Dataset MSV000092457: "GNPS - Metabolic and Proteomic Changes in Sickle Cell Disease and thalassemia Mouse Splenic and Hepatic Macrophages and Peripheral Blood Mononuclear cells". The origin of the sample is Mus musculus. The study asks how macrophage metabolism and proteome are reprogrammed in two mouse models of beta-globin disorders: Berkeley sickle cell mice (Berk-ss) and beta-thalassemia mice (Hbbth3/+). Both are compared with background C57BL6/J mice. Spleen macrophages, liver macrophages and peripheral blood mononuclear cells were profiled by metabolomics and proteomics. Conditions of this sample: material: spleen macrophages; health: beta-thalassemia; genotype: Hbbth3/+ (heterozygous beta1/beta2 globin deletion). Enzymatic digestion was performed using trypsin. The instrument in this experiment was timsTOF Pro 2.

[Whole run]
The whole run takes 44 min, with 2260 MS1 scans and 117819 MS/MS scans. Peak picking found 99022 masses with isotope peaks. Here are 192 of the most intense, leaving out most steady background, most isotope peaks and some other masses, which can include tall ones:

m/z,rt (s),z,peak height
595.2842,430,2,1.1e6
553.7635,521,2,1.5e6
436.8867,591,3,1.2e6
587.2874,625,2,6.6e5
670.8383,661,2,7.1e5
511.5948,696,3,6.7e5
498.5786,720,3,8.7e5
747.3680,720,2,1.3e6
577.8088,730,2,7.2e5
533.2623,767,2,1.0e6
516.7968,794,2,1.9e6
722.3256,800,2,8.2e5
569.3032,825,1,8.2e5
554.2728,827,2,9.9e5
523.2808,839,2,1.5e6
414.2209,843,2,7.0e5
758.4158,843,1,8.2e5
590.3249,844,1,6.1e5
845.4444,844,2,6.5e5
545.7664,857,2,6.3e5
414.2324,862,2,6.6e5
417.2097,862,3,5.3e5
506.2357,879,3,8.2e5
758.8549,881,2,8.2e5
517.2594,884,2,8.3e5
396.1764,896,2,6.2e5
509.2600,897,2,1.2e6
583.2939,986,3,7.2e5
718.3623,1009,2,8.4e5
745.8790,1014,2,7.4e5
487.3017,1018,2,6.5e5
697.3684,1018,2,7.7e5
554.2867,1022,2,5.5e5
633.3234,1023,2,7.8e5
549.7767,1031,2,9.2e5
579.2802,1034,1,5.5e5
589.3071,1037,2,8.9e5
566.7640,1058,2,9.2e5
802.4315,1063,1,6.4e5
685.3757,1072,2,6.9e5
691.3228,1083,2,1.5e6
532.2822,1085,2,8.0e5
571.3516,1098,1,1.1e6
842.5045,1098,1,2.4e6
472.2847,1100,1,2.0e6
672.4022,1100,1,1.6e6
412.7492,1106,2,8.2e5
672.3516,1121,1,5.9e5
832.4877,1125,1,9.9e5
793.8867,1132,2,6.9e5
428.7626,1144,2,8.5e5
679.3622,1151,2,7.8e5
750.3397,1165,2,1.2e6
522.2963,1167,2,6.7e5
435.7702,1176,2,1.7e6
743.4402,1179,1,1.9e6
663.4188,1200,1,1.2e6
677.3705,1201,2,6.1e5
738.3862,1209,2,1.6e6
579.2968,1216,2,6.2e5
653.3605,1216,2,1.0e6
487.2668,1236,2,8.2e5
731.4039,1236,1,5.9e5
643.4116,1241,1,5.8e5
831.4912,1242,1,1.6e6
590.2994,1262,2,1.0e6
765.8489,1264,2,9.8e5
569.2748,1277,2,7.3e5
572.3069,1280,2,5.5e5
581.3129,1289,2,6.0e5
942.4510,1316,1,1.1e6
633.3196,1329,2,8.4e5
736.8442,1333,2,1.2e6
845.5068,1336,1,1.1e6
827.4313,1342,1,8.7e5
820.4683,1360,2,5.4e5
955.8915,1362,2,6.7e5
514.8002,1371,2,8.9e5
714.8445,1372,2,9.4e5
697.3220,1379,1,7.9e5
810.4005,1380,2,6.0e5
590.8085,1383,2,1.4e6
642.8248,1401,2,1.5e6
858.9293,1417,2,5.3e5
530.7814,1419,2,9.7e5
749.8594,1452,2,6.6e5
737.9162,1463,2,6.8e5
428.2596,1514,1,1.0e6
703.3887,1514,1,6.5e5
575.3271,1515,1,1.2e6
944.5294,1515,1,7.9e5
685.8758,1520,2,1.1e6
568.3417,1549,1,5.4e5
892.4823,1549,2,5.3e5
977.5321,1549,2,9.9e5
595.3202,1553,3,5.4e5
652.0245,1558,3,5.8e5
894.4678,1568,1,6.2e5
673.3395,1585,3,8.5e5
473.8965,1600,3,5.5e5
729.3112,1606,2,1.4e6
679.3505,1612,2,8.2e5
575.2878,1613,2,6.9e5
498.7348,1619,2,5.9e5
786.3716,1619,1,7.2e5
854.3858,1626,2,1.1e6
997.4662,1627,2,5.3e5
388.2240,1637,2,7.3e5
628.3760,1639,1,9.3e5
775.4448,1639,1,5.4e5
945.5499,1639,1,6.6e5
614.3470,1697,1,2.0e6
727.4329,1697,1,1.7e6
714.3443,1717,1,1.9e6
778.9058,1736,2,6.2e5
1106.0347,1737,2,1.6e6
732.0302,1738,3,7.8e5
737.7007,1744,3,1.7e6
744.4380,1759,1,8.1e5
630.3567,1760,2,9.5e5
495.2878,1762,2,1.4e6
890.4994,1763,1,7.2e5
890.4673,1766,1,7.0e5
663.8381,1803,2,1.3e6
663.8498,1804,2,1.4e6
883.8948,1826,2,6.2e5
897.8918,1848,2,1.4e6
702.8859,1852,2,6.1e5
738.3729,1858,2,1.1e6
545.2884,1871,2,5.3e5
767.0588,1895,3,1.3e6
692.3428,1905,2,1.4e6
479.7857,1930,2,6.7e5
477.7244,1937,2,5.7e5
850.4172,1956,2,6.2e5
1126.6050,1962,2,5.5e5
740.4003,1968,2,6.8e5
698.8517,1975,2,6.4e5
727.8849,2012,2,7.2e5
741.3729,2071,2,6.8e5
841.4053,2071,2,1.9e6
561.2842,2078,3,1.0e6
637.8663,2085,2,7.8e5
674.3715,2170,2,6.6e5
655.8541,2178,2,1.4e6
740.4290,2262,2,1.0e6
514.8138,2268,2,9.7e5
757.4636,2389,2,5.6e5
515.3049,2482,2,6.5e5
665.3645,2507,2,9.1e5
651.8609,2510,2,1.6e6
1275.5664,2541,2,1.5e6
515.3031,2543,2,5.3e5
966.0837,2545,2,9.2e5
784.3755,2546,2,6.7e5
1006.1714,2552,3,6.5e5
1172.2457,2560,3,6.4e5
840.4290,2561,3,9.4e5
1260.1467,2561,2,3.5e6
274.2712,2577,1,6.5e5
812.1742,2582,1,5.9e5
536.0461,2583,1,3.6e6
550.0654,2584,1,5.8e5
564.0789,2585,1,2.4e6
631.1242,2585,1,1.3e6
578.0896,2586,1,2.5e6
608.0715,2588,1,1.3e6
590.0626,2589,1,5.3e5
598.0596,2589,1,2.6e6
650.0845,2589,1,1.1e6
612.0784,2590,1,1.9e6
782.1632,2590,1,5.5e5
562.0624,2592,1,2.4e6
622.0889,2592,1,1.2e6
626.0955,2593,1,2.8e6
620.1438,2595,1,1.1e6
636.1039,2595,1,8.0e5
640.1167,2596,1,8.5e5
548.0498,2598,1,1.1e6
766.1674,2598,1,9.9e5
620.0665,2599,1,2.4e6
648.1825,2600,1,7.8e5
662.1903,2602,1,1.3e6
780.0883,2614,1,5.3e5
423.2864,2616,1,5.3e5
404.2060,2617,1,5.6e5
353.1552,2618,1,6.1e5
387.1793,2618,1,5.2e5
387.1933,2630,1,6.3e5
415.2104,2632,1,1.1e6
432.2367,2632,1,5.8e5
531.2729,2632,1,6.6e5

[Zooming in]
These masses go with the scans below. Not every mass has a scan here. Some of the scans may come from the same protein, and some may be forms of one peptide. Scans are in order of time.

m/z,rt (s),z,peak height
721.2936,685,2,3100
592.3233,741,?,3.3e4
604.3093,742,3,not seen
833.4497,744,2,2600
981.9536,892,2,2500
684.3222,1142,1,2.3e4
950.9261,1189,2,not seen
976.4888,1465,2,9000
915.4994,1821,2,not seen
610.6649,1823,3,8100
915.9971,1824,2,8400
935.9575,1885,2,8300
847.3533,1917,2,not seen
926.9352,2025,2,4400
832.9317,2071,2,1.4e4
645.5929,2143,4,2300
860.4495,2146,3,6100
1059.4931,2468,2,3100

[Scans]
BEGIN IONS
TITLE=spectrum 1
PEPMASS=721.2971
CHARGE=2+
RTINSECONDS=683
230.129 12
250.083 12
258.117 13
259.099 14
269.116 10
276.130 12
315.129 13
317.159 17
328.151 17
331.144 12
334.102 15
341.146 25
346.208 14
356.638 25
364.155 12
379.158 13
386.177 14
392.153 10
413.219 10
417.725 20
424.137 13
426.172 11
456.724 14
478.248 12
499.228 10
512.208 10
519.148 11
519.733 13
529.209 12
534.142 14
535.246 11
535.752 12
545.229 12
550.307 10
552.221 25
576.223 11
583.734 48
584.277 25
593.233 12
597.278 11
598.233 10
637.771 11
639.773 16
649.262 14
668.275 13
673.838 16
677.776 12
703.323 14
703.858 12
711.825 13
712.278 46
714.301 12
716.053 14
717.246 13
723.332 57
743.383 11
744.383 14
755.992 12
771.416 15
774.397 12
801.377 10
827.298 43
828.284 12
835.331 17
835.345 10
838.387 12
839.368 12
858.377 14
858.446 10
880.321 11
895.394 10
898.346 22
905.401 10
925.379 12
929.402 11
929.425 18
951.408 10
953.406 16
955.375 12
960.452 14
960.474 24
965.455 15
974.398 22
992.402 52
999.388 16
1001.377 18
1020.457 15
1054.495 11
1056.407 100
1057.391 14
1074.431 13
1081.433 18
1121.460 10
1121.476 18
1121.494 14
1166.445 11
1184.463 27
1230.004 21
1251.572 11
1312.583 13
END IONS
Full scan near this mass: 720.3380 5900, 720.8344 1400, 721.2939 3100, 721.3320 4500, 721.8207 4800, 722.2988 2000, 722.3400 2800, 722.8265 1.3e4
Rank 1: AWQGTADGGM[Oxidation]M[Oxidation]ER
Est. probability: 99%
Protein: Scaffold attachment factor B1 (Safb, D3YXK2)
Interpreted peaks:
| m/z | ion |
|---|---|
| 230.129 | a2 |
| 356.638 | y6 2+ |
| 386.177 | b3 |
| 426.172 | b4-NH3 |
| 583.734 | y11-H2O 2+ |
| 597.278 | b6-H2O |
| 598.233 | y4 |
| 712.278 | y6 |
| 827.298 | y7 |
| 880.321 | y8-H2O |
| 898.346 | y8 |
| 999.388 | y9 |
| 1056.407 | y10 |
| 1074.431 | b11-CH4SO |
| 1166.445 | y11-H2O |
| 1184.463 | y11 |

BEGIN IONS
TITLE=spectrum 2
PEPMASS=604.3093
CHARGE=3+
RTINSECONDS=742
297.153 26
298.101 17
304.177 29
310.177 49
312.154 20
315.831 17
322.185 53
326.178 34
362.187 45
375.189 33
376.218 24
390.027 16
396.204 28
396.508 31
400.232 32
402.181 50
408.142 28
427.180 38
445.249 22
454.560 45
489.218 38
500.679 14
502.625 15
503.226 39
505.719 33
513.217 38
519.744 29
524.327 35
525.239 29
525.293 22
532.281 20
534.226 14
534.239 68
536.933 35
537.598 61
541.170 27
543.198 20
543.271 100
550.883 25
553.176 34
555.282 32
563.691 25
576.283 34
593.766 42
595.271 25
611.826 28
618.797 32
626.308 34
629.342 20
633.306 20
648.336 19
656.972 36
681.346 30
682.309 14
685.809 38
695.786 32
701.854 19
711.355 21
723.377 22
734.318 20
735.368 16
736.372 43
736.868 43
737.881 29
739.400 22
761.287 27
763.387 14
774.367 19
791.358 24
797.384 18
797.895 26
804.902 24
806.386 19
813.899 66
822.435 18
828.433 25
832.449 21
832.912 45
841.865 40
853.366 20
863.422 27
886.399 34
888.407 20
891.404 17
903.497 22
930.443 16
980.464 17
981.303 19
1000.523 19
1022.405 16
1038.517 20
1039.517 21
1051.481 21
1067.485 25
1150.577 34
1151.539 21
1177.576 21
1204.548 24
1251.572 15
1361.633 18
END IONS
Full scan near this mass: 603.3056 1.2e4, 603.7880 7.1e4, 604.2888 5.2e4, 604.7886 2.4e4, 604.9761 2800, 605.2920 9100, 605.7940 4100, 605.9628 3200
Rank 1: AIHSNNREDITHIYK
Est. probability: 98%
Protein: Protein-glutamine gamma-glutamyltransferase K (Tgm1, Q9JLF6)
Interpreted peaks:
| m/z | ion |
|---|---|
| 304.177 | b3-H2O |
| 310.177 | y2 |
| 322.185 | b3 |
| 445.249 | y7 2+ |
| 626.308 | b11 2+ |
| 701.854 | y11 2+ |
| 736.372 | y12-H2O 2+ |
| 736.868 | y12-NH3 2+ |
| 804.902 | y13-H2O 2+ |
| 813.899 | y13 2+ |
| 832.912 | b14 2+ |
| 1000.523 | y8-H2O |
| 1150.577 | b10 |

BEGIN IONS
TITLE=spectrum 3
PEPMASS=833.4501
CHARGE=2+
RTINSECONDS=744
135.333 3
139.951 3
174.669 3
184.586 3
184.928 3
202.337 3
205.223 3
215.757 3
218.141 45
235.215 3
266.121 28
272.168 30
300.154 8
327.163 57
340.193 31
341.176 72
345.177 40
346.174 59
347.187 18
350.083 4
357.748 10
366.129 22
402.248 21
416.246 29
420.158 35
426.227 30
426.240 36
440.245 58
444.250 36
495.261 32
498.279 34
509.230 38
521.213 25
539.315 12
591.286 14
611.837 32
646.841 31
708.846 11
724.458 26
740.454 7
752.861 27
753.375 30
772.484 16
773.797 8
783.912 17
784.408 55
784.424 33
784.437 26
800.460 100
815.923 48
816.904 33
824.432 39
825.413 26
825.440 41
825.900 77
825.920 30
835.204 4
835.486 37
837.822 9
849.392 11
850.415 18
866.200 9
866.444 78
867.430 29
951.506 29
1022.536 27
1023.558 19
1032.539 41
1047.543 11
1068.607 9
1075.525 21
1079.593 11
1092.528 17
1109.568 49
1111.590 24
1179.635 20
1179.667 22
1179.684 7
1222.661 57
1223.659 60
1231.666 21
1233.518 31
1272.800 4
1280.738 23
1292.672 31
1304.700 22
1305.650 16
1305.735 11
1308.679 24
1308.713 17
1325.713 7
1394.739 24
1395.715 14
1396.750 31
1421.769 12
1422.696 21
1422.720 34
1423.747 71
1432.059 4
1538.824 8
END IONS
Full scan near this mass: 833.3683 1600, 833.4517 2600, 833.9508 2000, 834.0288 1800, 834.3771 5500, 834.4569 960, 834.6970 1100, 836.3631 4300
Rank 1: VSGTVISRPPGQENPK
Est. probability: 99%
Protein: Aspartate--tRNA ligase, mitochondrial (Dars2, Q8BIP0)
Interpreted peaks:
| m/z | ion |
|---|---|
| 327.163 | b4-H2O |
| 341.176 | y3-NH3 |
| 345.177 | b4 |
| 426.240 | b5-H2O |
| 444.250 | b5 |
| 539.315 | b6-H2O |
| 611.837 | y11 2+ |
| 783.912 | y15 2+ |
| 800.460 | b8 |
| 824.432 | parent-H2O 2+ |
| 866.444 | y8 |
| 1022.536 | y9 |
| 1092.528 | y10-NH3 |
| 1109.568 | y10 |
| 1179.635 | b12 |
| 1222.661 | y11 |
| 1223.659 | y11 isotope |
| 1304.700 | y12-NH3 |
| 1308.679 | b13 |
| 1394.739 | a14 |
| 1422.720 | b14 |

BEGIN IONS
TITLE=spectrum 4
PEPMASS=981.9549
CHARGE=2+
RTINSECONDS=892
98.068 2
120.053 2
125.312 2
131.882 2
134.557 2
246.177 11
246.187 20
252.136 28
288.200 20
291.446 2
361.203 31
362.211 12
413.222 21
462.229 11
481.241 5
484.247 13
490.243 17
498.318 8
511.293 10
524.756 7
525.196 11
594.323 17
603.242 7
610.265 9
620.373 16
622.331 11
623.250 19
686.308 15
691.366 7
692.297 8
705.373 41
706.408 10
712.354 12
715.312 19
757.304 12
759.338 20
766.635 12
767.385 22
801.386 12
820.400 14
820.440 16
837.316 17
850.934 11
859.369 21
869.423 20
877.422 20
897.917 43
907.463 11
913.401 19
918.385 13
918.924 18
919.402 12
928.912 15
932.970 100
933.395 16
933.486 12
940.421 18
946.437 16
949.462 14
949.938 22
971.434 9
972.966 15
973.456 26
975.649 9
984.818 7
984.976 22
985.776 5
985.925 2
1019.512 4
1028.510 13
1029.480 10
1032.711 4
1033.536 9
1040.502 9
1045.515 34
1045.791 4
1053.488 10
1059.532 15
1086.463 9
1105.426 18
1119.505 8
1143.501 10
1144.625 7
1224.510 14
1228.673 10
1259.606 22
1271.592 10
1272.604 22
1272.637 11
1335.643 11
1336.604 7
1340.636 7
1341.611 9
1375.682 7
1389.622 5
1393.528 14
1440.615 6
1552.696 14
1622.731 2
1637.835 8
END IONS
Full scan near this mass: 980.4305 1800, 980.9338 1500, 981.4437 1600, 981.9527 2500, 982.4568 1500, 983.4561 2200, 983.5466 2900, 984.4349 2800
Rank 1: APTAALS[Phospho]PEPQDSKEDVK
Est. probability: 90%
Alternative assignments: APT[Phospho]AALSPEPQDSKEDVK, probability 5%
The doubt is over which residue is modified.
Protein: Scaffold attachment factor B1 (Safb, D3YXK2) (or a close relative)
Interpreted peaks, taking the likeliest candidate:
| m/z | ion |
|---|---|
| 246.177 | y2 |
| 252.136 | b3-H2O |
| 361.203 | y3 |
| 490.243 | y4 |
| 594.323 | b7-H3PO4 |
| 691.366 | b8-H3PO4 |
| 692.297 | b7 |
| 705.373 | y6 |
| 820.400 | y7 |
| 859.369 | b16 2+ |
| 897.917 | y16 2+ |
| 918.385 | b9 |
| 932.970 | parent-H3PO4 2+ |
| 946.437 | y17 2+ |
| 972.966 | parent-H2O 2+ |
| 973.456 | parent-NH3 2+ |
| 1045.515 | y9 |
| 1143.501 | b11 |
| 1271.592 | y11 |
| 1340.636 | y12-H3PO4 |
| 1375.682 | b14-H3PO4 |
| 1622.731 | y14 |

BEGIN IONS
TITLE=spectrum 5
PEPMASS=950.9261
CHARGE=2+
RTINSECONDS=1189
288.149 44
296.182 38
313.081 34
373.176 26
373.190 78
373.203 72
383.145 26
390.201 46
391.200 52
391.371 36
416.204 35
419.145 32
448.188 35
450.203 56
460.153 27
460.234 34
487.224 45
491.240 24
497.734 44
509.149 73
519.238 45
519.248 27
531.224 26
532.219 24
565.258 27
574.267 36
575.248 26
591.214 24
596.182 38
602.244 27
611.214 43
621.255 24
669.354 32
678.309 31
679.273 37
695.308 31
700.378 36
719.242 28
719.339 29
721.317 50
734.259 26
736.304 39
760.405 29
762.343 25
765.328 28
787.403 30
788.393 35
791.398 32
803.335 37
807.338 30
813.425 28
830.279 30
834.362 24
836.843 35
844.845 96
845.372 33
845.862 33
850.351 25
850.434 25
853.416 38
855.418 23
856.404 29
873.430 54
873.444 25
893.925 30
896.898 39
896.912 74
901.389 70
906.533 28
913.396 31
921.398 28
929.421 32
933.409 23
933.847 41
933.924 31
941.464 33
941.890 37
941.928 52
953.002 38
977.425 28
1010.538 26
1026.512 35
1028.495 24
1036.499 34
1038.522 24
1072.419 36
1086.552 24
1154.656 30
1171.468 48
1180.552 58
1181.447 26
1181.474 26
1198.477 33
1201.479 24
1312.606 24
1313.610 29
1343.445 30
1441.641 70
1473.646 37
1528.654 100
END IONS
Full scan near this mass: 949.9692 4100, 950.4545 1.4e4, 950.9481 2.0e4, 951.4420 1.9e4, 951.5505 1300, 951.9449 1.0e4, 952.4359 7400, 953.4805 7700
Rank 1: VIC[Carbamidomethyl]SC[Carbamidomethyl]TEGYQLAEDQK
Est. probability: 99%
Protein: Coagulation factor IX (F9, P16294)
Interpreted peaks:
| m/z | ion |
|---|---|
| 373.176 | y3-NH3 |
| 373.190 | b3 |
| 390.201 | y3 |
| 509.149 | internal C[Carbamidomethyl]SC[Carbamidomethyl]T |
| 519.238 | y4 |
| 602.244 | b5-H2O |
| 721.317 | y12 2+ |
| 813.425 | y7-H2O |
| 844.845 | y14 2+ |
| 850.351 | b7 |
| 901.389 | y15 2+ |
| 941.928 | parent-H2O 2+ |
| 1180.552 | y10 |
| 1181.447 | b10-NH3 |
| 1198.477 | b10 |
| 1441.641 | y12 |
| 1528.654 | y13 |

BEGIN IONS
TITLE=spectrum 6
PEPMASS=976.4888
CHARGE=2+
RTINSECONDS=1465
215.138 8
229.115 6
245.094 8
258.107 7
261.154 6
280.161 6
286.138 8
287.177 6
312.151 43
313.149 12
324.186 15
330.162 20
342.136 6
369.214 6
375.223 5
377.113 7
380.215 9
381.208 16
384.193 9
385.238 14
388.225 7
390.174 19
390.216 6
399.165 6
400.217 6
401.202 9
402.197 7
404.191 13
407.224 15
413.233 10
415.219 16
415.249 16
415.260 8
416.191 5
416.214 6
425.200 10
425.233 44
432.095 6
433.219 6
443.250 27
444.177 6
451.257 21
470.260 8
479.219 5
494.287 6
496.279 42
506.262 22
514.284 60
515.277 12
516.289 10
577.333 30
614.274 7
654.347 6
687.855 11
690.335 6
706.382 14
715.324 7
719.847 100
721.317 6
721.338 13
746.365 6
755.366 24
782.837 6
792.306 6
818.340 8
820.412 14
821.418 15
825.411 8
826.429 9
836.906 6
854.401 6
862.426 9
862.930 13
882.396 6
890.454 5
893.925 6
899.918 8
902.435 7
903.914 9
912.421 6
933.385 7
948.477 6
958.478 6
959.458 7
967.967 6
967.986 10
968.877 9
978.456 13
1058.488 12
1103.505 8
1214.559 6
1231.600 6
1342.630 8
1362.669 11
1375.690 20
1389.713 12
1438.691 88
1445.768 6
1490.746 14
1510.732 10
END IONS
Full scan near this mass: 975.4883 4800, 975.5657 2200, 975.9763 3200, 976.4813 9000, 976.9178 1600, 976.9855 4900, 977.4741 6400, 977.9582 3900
Rank 1: EVTLAPGASDSVTM[Oxidation]PVAYK
Est. probability: 99%
Protein: Protein-glutamine gamma-glutamyltransferase K (Tgm1, Q9JLF6)
Interpreted peaks:
| m/z | ion |
|---|---|
| 215.138 | internal TL |
| 229.115 | b2 |
| 245.094 | internal M[Oxidation]P |
| 312.151 | b3-H2O |
| 313.149 | internal PGAS |
| 330.162 | b3 |
| 381.208 | y3 |
| 425.233 | b4-H2O |
| 443.250 | b4 |
| 496.279 | b5-H2O |
| 506.262 | y9 2+ |
| 514.284 | b5 |
| 577.333 | y5 |
| 719.847 | y14 2+ |
| 746.365 | y15-H2O 2+ |
| 755.366 | y15 2+ |
| 825.411 | y7 |
| 826.429 | b9 |
| 862.426 | y17 2+ |
| 862.930 | y17 2+ isotope |
| 967.967 | parent-NH3 2+ |
| 1438.691 | y14 |
Probable co-eluting peptide: FNQAQEGNIQNTVMLDK, charge 2, m/z 975.47; its peaks: y3 375.223, b3 390.174, y6 706.382, y8 948.477

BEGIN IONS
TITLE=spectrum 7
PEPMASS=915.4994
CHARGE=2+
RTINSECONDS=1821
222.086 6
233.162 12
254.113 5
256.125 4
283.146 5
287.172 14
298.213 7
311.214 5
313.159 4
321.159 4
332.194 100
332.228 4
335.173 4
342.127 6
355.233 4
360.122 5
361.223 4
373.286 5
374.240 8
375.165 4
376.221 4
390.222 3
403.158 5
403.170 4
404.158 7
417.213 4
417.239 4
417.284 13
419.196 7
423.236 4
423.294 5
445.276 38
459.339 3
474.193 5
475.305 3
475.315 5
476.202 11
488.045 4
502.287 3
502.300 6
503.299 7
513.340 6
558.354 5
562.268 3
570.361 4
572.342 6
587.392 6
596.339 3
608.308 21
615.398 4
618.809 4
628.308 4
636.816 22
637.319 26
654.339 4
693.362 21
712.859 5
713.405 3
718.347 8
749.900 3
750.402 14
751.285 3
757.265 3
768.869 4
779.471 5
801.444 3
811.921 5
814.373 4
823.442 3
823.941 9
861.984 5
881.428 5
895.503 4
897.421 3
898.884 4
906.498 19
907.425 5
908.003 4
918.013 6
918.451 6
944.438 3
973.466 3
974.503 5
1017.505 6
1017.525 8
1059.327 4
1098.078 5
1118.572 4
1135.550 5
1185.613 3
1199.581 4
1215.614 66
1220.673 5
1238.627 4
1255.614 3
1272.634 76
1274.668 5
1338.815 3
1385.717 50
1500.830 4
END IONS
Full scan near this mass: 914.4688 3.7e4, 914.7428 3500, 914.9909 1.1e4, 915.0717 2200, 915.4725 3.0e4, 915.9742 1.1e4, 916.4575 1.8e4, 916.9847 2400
Rank 1: ALFIIGPTTPTHTGTFR
Est. probability: 99%
Protein: PIRA7 (Pira7, A2NTK4)
Interpreted peaks:
| m/z | ion |
|---|---|
| 332.194 | b3 |
| 417.284 | a4 |
| 423.236 | y3 |
| 445.276 | b4 |
| 558.354 | b5 |
| 587.392 | a6 |
| 608.308 | y11 2+ |
| 615.398 | b6 |
| 628.308 | y12-NH3 2+ |
| 636.816 | y12 2+ |
| 637.319 | y12 2+ isotope |
| 693.362 | y13 2+ |
| 749.900 | y14 2+ |
| 823.442 | y15 2+ |
| 906.498 | parent-H2O 2+ |
| 1017.505 | y9 |
| 1118.572 | y10 |
| 1215.614 | y11 |
| 1255.614 | y12-NH3 |
| 1272.634 | y12 |
| 1385.717 | y13 |

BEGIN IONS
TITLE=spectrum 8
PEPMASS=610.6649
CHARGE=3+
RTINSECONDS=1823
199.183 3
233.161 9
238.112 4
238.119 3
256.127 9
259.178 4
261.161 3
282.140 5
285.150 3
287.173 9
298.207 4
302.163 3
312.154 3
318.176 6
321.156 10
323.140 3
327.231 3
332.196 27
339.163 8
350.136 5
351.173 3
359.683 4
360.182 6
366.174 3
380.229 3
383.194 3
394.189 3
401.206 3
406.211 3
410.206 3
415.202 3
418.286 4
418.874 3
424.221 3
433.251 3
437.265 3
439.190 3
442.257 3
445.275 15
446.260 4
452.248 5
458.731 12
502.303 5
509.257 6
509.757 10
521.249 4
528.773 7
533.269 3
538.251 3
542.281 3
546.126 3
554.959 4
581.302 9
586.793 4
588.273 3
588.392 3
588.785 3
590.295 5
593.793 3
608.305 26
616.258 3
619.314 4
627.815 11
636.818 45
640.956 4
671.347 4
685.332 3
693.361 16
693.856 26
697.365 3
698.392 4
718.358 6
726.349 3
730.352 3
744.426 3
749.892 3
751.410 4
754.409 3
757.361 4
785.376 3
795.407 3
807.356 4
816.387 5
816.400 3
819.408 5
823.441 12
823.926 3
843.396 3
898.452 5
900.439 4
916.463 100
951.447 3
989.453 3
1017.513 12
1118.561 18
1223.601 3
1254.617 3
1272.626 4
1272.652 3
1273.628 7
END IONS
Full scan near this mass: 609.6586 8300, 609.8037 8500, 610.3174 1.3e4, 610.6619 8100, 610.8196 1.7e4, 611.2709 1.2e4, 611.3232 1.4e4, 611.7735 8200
Same neutral mass as scan 7, at another charge and at about the same time. Shared peaks include scan 7's y9, y10, y11 2+, y12, y12 2+, y13 2+, y14 2+ and y15 2+.
Rank 1: ALFIIGPTTPTHTGTFR
Est. probability: 99%
Protein: PIRA7 (Pira7, A2NTK4)
Interpreted peaks:
| m/z | ion |
|---|---|
| 238.119 | internal GPT-H2O |
| 256.127 | internal GPT |
| 261.161 | internal LF |
| 332.196 | b3 |
| 351.173 | y6-NH3 2+ |
| 359.683 | y6 2+ |
| 401.206 | y7-H2O 2+ |
| 406.211 | y3-NH3 |
| 410.206 | y7 2+ |
| 445.275 | b4 |
| 458.731 | y8 2+ |
| 509.257 | y9 2+ |
| 581.302 | y5 |
| 608.305 | y11 2+ |
| 627.815 | y12-H2O 2+ |
| 636.818 | y12 2+ |
| 693.361 | y13 2+ |
| 693.856 | y13 2+ isotope |
| 718.358 | y6 |
| 749.892 | y14 2+ |
| 819.408 | y7 |
| 823.441 | y15 2+ |
| 898.452 | y8-H2O |
| 916.463 | y8 |
| 1017.513 | y9 |
| 1118.561 | y10 |
| 1254.617 | y12-H2O |
| 1272.626 | y12 |

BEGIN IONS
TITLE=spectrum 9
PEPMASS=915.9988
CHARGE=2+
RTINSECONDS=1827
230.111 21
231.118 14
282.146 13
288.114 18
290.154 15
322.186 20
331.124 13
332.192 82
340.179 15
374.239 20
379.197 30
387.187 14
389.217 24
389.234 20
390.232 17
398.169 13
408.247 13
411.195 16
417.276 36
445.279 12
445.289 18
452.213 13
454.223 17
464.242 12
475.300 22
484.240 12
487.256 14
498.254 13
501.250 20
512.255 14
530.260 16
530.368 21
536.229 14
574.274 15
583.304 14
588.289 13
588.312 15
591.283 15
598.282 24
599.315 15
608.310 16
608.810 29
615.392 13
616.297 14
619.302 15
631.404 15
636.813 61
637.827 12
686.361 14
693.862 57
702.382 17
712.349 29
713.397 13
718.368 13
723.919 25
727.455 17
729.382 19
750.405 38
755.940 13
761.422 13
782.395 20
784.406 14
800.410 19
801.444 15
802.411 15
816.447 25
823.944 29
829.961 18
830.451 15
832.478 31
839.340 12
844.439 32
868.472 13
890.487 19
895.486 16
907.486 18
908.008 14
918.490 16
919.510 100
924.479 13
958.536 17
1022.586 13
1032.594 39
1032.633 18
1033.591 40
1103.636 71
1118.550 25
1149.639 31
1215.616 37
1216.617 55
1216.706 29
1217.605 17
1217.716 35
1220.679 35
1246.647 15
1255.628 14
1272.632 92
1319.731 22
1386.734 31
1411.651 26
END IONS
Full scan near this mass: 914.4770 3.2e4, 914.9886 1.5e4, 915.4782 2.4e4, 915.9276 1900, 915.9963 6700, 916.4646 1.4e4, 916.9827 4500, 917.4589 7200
Rank 1: ALFIIGPTTPTHTGTFR at M+1
Est. probability: 50%
Protein: PIRA7 (Pira7, A2NTK4), if the peptide is right
Interpreted peaks:
| m/z | ion |
|---|---|
| 322.186 | y2 |
| 332.192 | b3 |
| 445.279 | b4 |
| 599.315 | y11-H2O 2+ |
| 608.310 | y11 2+ |
| 608.810 | y11 2+ isotope |
| 615.392 | b6 |
| 636.813 | y12 2+ |
| 718.368 | y6 |
| 1118.550 | y10 |
| 1215.616 | y11 |
| 1216.617 | y11 isotope |
| 1255.628 | y12-NH3 |
| 1272.632 | y12 |

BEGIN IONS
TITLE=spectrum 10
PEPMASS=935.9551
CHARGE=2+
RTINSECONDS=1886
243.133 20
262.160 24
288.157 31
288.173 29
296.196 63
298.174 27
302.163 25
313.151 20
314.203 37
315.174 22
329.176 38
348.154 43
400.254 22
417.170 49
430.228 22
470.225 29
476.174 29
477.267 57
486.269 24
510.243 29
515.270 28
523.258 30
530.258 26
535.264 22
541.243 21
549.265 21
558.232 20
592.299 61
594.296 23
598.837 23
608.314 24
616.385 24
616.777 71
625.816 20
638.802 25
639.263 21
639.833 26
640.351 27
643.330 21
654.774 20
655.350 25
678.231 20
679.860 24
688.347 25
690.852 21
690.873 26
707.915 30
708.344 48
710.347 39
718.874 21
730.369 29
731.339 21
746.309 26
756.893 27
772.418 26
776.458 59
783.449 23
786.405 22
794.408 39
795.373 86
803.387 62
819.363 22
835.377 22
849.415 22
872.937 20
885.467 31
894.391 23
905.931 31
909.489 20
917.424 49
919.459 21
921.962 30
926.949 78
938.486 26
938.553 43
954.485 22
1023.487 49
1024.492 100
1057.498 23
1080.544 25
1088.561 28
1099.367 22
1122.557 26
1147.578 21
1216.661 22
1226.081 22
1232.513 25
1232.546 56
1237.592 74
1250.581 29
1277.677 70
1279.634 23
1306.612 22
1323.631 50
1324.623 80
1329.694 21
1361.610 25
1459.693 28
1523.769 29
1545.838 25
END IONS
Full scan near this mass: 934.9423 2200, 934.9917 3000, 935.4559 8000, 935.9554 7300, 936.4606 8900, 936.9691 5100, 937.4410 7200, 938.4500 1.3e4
Rank 1: AEFSLSNVDLSNAGQYR
Est. probability: 99%
Protein: PIRA7 (Pira7, A2NTK4)
Interpreted peaks:
| m/z | ion |
|---|---|
| 348.154 | b3 |
| 417.170 | b4-H2O |
| 523.258 | y4 |
| 530.258 | b5-H2O |
| 594.296 | y5 |
| 708.344 | y6 |
| 710.347 | y13-NH3 2+ |
| 731.339 | b7-H2O |
| 795.373 | y7 |
| 926.949 | parent-H2O 2+ |
| 1023.487 | y9 |
| 1122.557 | y10 |
| 1306.612 | y12-NH3 |
| 1323.631 | y12 |
| 1324.623 | y12 isotope |
| 1523.769 | y14 |

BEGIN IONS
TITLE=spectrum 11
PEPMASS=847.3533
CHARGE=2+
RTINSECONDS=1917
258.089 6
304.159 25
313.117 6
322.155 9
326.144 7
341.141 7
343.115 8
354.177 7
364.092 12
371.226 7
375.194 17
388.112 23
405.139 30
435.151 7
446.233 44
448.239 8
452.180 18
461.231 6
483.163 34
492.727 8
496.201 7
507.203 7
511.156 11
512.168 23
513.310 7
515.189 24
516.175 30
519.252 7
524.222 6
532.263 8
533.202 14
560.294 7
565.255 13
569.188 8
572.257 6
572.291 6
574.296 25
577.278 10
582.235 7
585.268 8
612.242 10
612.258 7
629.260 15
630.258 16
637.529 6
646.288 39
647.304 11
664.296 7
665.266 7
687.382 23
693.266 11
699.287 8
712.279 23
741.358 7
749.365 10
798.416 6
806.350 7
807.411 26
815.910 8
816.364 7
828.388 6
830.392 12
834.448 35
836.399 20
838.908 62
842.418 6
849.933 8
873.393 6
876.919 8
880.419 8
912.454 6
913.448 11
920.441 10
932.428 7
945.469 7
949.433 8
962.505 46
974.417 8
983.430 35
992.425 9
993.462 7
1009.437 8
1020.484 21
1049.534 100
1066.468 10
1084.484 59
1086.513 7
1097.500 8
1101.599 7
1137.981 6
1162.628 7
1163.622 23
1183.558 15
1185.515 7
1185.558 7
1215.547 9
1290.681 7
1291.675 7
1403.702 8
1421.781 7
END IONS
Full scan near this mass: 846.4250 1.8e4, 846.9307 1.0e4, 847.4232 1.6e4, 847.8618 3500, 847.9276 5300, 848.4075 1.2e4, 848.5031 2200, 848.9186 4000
Rank 1: C[Pyro-carbamidomethyl]YGFVTM[Oxidation]STAEEATK
Est. probability: 70%
Protein: Scaffold attachment factor B1 (Safb, D3YXK2), if the peptide is right
Interpreted peaks:
| m/z | ion |
|---|---|
| 364.092 | b3 |
| 375.194 | y7 2+ |
| 448.239 | y4 |
| 511.156 | b4 |
| 577.278 | y5 |
| 693.266 | b6-H2O |
| 749.365 | y7 |
| 836.399 | y8 |
| 983.430 | y9 |
| 1020.484 | y10-CH4SO |
| 1066.468 | y10-H2O |
| 1084.484 | y10 |
| 1183.558 | y11 |

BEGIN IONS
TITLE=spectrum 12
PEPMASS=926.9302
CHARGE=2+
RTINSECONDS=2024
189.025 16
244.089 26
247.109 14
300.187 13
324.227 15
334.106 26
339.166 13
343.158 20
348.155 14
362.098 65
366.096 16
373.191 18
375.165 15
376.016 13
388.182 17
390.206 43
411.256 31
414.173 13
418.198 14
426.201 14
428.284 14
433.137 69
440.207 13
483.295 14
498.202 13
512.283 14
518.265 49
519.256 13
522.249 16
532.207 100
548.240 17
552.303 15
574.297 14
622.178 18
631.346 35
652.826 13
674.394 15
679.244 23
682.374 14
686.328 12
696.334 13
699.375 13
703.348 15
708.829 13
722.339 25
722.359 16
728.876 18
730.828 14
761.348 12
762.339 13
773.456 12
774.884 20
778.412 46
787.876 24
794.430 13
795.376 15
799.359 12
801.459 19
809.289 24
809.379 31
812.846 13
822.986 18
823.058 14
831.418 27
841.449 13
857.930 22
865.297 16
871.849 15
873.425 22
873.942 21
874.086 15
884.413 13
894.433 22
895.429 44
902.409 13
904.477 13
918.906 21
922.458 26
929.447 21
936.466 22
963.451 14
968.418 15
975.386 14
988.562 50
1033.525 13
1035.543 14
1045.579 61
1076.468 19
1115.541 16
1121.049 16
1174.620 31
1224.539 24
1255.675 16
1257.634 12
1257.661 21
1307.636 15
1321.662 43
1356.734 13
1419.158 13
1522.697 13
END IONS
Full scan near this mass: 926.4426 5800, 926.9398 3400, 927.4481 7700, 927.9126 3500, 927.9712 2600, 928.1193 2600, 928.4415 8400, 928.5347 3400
Rank 1: [Acetyl]-M[Oxidation]DGAVM[Oxidation]EGPLFLQSQR
Est. probability: 99%
Protein: Docking protein 1 (Dok1, P97465)
Interpreted peaks:
| m/z | ion |
|---|---|
| 244.089 | internal DGA |
| 334.106 | a3 |
| 343.158 | internal DGAV |
| 362.098 | b3 |
| 375.165 | internal GAVM[Oxidation] |
| 390.206 | y3 |
| 433.137 | b4 |
| 518.265 | y4 |
| 532.207 | b5 |
| 631.346 | y5 |
| 652.826 | y11-NH3 2+ |
| 679.244 | b6 |
| 774.884 | y14 2+ |
| 778.412 | y6 |
| 865.297 | b8 |
| 988.562 | y8 |
| 1045.579 | y9 |
| 1174.620 | y10 |
| 1321.662 | y11 |

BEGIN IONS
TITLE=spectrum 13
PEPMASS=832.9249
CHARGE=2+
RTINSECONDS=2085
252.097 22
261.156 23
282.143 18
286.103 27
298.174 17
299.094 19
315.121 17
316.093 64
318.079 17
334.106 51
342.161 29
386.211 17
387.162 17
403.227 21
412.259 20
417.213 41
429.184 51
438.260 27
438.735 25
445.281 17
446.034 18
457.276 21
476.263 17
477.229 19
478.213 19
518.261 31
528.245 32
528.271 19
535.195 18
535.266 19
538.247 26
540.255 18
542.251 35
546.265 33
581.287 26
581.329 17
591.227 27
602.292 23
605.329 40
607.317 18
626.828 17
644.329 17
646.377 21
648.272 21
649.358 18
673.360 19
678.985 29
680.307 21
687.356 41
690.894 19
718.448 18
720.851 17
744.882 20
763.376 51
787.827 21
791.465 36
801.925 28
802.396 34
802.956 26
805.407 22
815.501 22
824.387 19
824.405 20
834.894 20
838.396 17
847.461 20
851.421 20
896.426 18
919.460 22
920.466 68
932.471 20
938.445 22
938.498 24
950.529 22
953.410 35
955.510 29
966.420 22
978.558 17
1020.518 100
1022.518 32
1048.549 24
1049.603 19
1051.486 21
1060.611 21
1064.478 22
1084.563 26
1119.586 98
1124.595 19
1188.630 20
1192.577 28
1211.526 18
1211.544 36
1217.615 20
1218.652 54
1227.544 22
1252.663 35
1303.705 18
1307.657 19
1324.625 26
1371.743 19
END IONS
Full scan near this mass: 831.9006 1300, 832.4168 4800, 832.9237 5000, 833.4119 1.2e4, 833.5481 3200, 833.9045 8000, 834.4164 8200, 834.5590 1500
Rank 1: EGM[Oxidation]LVVTGVDLLC[Carbamidomethyl]SR
Est. probability: 99%
Protein: Protein-glutamine gamma-glutamyltransferase K (Tgm1, Q9JLF6)
Interpreted peaks:
| m/z | ion |
|---|---|
| 316.093 | b3-H2O |
| 334.106 | b3 |
| 429.184 | b4-H2O |
| 518.261 | a5 |
| 528.245 | b5-H2O |
| 535.266 | y4 |
| 546.265 | b5 |
| 581.329 | b6-CH4SO |
| 763.376 | y6 |
| 824.405 | parent-NH3 2+ |
| 919.460 | y8 |
| 1020.518 | y9 |
| 1119.586 | y10 |
| 1218.652 | y11 |

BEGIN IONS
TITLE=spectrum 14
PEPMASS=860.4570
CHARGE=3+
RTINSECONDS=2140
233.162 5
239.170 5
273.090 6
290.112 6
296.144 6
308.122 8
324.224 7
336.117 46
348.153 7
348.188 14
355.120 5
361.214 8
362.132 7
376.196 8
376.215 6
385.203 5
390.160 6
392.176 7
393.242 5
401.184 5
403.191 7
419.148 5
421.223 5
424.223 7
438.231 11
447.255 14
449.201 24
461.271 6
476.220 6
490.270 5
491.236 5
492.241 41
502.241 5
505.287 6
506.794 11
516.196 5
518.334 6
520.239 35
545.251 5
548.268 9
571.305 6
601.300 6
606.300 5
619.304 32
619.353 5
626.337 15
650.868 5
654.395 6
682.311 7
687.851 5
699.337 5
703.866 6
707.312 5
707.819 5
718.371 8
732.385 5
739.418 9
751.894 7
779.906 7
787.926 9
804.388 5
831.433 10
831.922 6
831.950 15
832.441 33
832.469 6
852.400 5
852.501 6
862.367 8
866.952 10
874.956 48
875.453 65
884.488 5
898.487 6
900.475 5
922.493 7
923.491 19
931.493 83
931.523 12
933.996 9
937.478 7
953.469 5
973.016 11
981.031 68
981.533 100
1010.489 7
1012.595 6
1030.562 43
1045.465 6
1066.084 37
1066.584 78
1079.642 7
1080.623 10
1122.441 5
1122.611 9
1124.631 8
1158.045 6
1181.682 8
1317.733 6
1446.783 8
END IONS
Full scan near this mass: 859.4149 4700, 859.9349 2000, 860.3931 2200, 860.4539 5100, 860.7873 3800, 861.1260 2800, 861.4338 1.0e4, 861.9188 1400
Rank 1: GDYLAVVLSSQEHTQVLLHQVSR
Est. probability: 99%
Protein: Ribosome biogenesis protein BOP1 (Bop1, P97452)
Interpreted peaks:
| m/z | ion |
|---|---|
| 308.122 | a3 |
| 336.117 | b3 |
| 348.188 | internal YLA |
| 361.214 | y3 |
| 449.201 | b4 |
| 492.241 | a5 |
| 520.239 | b5 |
| 601.300 | b6-H2O |
| 619.304 | b6 |
| 626.337 | y5 |
| 650.868 | y11-NH3 2+ |
| 718.371 | b7 |
| 739.418 | y6 |
| 787.926 | y13 2+ |
| 831.433 | y14 2+ |
| 852.501 | y7 |
| 874.956 | y15 2+ |
| 875.453 | y15 2+ isotope |
| 900.475 | b9-H2O |
| 922.493 | y16-H2O 2+ |
| 931.493 | y16 2+ |
| 981.031 | y17 2+ |
| 981.533 | y17 2+ isotope |
| 1030.562 | y18 2+ |
| 1066.084 | y19 2+ |
| 1066.584 | y19 2+ isotope |
| 1079.642 | y9 |
| 1122.611 | y20 2+ |
| 1317.733 | y11 |
| 1446.783 | y12 |

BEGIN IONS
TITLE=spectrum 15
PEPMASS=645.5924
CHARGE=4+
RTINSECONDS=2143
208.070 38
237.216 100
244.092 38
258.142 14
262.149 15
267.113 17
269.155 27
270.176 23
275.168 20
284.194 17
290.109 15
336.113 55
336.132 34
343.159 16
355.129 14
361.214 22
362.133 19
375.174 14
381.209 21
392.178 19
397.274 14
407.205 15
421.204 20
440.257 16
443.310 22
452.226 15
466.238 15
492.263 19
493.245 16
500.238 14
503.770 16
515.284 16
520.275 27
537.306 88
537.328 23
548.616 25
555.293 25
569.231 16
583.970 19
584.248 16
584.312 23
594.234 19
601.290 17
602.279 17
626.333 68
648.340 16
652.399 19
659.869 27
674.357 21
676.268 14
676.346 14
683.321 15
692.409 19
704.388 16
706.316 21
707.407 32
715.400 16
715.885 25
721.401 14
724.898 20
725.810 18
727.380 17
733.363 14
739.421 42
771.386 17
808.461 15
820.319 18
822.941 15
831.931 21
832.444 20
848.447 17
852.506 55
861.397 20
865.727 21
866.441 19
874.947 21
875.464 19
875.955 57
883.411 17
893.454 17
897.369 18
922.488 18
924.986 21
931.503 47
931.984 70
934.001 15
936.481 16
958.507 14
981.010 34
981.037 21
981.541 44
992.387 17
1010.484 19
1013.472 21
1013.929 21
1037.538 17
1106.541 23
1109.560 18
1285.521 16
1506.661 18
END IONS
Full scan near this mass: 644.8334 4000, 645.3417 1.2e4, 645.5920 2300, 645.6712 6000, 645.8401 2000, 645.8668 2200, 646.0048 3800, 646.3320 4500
Same neutral mass as scan 14, at another charge and at about the same time. Shared peaks include scan 14's b3, y3, y5, y6, y7, y15 2+, y16 2+ and y17 2+.
Rank 1: GDYLAVVLSSQEHTQVLLHQVSR
Est. probability: 90%
Protein: Ribosome biogenesis protein BOP1 (Bop1, P97452)
Interpreted peaks:
| m/z | ion |
|---|---|
| 262.149 | y2 |
| 336.113 | b3 |
| 361.214 | y3 |
| 601.290 | b6-H2O |
| 626.333 | y5 |
| 721.401 | y6-H2O |
| 739.421 | y6 |
| 822.941 | y14-NH3 2+ |
| 852.506 | y7 |
| 866.441 | y15-NH3 2+ |
| 874.947 | y15 2+ |
| 922.488 | y16-H2O 2+ |
| 931.503 | y16 2+ |
| 981.037 | y17 2+ |
| 981.541 | y17 2+ isotope |
| 1037.538 | b19-NH3 2+ |

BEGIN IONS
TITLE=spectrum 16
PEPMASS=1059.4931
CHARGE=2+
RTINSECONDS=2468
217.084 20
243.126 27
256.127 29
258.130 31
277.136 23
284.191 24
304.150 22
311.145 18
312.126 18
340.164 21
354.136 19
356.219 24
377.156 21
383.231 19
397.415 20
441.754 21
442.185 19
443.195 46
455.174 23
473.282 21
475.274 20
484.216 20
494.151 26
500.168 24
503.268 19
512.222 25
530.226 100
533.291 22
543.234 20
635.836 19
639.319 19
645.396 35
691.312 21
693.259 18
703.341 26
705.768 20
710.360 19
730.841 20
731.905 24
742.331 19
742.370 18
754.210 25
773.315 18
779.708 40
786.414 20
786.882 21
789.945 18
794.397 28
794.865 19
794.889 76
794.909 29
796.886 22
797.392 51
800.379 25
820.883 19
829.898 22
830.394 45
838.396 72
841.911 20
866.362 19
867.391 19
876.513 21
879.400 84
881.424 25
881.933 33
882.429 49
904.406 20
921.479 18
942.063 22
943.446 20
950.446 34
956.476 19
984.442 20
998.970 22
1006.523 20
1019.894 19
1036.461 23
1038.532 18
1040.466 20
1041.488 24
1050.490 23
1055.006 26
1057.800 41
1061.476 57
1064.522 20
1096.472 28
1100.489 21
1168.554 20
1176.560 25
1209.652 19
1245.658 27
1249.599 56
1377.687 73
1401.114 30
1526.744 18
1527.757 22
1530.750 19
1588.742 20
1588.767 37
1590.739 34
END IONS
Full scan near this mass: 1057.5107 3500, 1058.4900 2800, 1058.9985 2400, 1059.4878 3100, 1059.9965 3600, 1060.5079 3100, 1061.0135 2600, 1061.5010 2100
Rank 1: C[Pyro-carbamidomethyl]LSVSPGGQWLASGSDDGTLK
Est. probability: 35%
Protein: Ribosome biogenesis protein BOP1 (Bop1, P97452), if the peptide is right
Interpreted peaks:
| m/z | ion |
|---|---|
| 443.195 | b4 |
| 512.222 | b5-H2O |
| 530.226 | b5 |
| 533.291 | y5 |
| 639.319 | internal PGGQWL |
| 794.889 | y16 2+ |
| 829.898 | y17-NH3 2+ |
| 838.396 | y17 2+ |
| 879.400 | y9 |
| 950.446 | y10 |
| 1050.490 | parent-H2O 2+ |
| 1168.554 | b11 |
| 1249.599 | y12 |
| 1377.687 | y13 |
| 1588.767 | y16 |

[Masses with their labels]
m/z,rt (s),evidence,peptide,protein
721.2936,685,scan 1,AWQGTADGGM[Oxidation]M[Oxidation]ER,Safb
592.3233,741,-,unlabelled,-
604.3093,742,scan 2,AIHSNNREDITHIYK,Tgm1
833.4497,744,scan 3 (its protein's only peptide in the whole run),VSGTVISRPPGQENPK,Dars2 (rests on one peptide)
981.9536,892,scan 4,APTAALS[Phospho]PEPQDSKEDVK (site uncertain),Safb (or a close relative)
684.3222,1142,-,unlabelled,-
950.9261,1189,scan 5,VIC[Carbamidomethyl]SC[Carbamidomethyl]TEGYQLAEDQK,F9
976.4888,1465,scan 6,EVTLAPGASDSVTM[Oxidation]PVAYK,Tgm1
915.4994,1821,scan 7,ALFIIGPTTPTHTGTFR,Pira7
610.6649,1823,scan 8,ALFIIGPTTPTHTGTFR,Pira7
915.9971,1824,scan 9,ALFIIGPTTPTHTGTFR at M+1 (only a guess),"Pira7, if the peptide is right"
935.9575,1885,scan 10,AEFSLSNVDLSNAGQYR,Pira7
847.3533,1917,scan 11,C[Pyro-carbamidomethyl]YGFVTM[Oxidation]STAEEATK (uncertain),"Safb, if the peptide is right"
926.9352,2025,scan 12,[Acetyl]-M[Oxidation]DGAVM[Oxidation]EGPLFLQSQR,Dok1
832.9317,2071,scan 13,EGM[Oxidation]LVVTGVDLLC[Carbamidomethyl]SR,Tgm1
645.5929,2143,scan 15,GDYLAVVLSSQEHTQVLLHQVSR,Bop1
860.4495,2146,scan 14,GDYLAVVLSSQEHTQVLLHQVSR,Bop1
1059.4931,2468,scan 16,C[Pyro-carbamidomethyl]LSVSPGGQWLASGSDDGTLK (only a guess),"Bop1, if the peptide is right"

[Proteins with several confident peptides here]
- Scans 1 and 4: 2 peptides of Scaffold attachment factor B1 (Safb, D3YXK2). These scans cover residues 360-377 and 854-866 of its 937 residues. 1 of the peptides could also come from a close relative. Scan 11 may belong here too.
- Scans 2, 6 and 13: 3 peptides of Protein-glutamine gamma-glutamyltransferase K (Tgm1, Q9JLF6). These scans cover residues 106-120, 530-544 and 634-652 of its 815 residues.
- Scans 7, 8 and 10: 2 peptides of PIRA7 (Pira7, A2NTK4). These scans cover residues 81-97 and 378-394 of its 680 residues. Scan 9 may belong here too.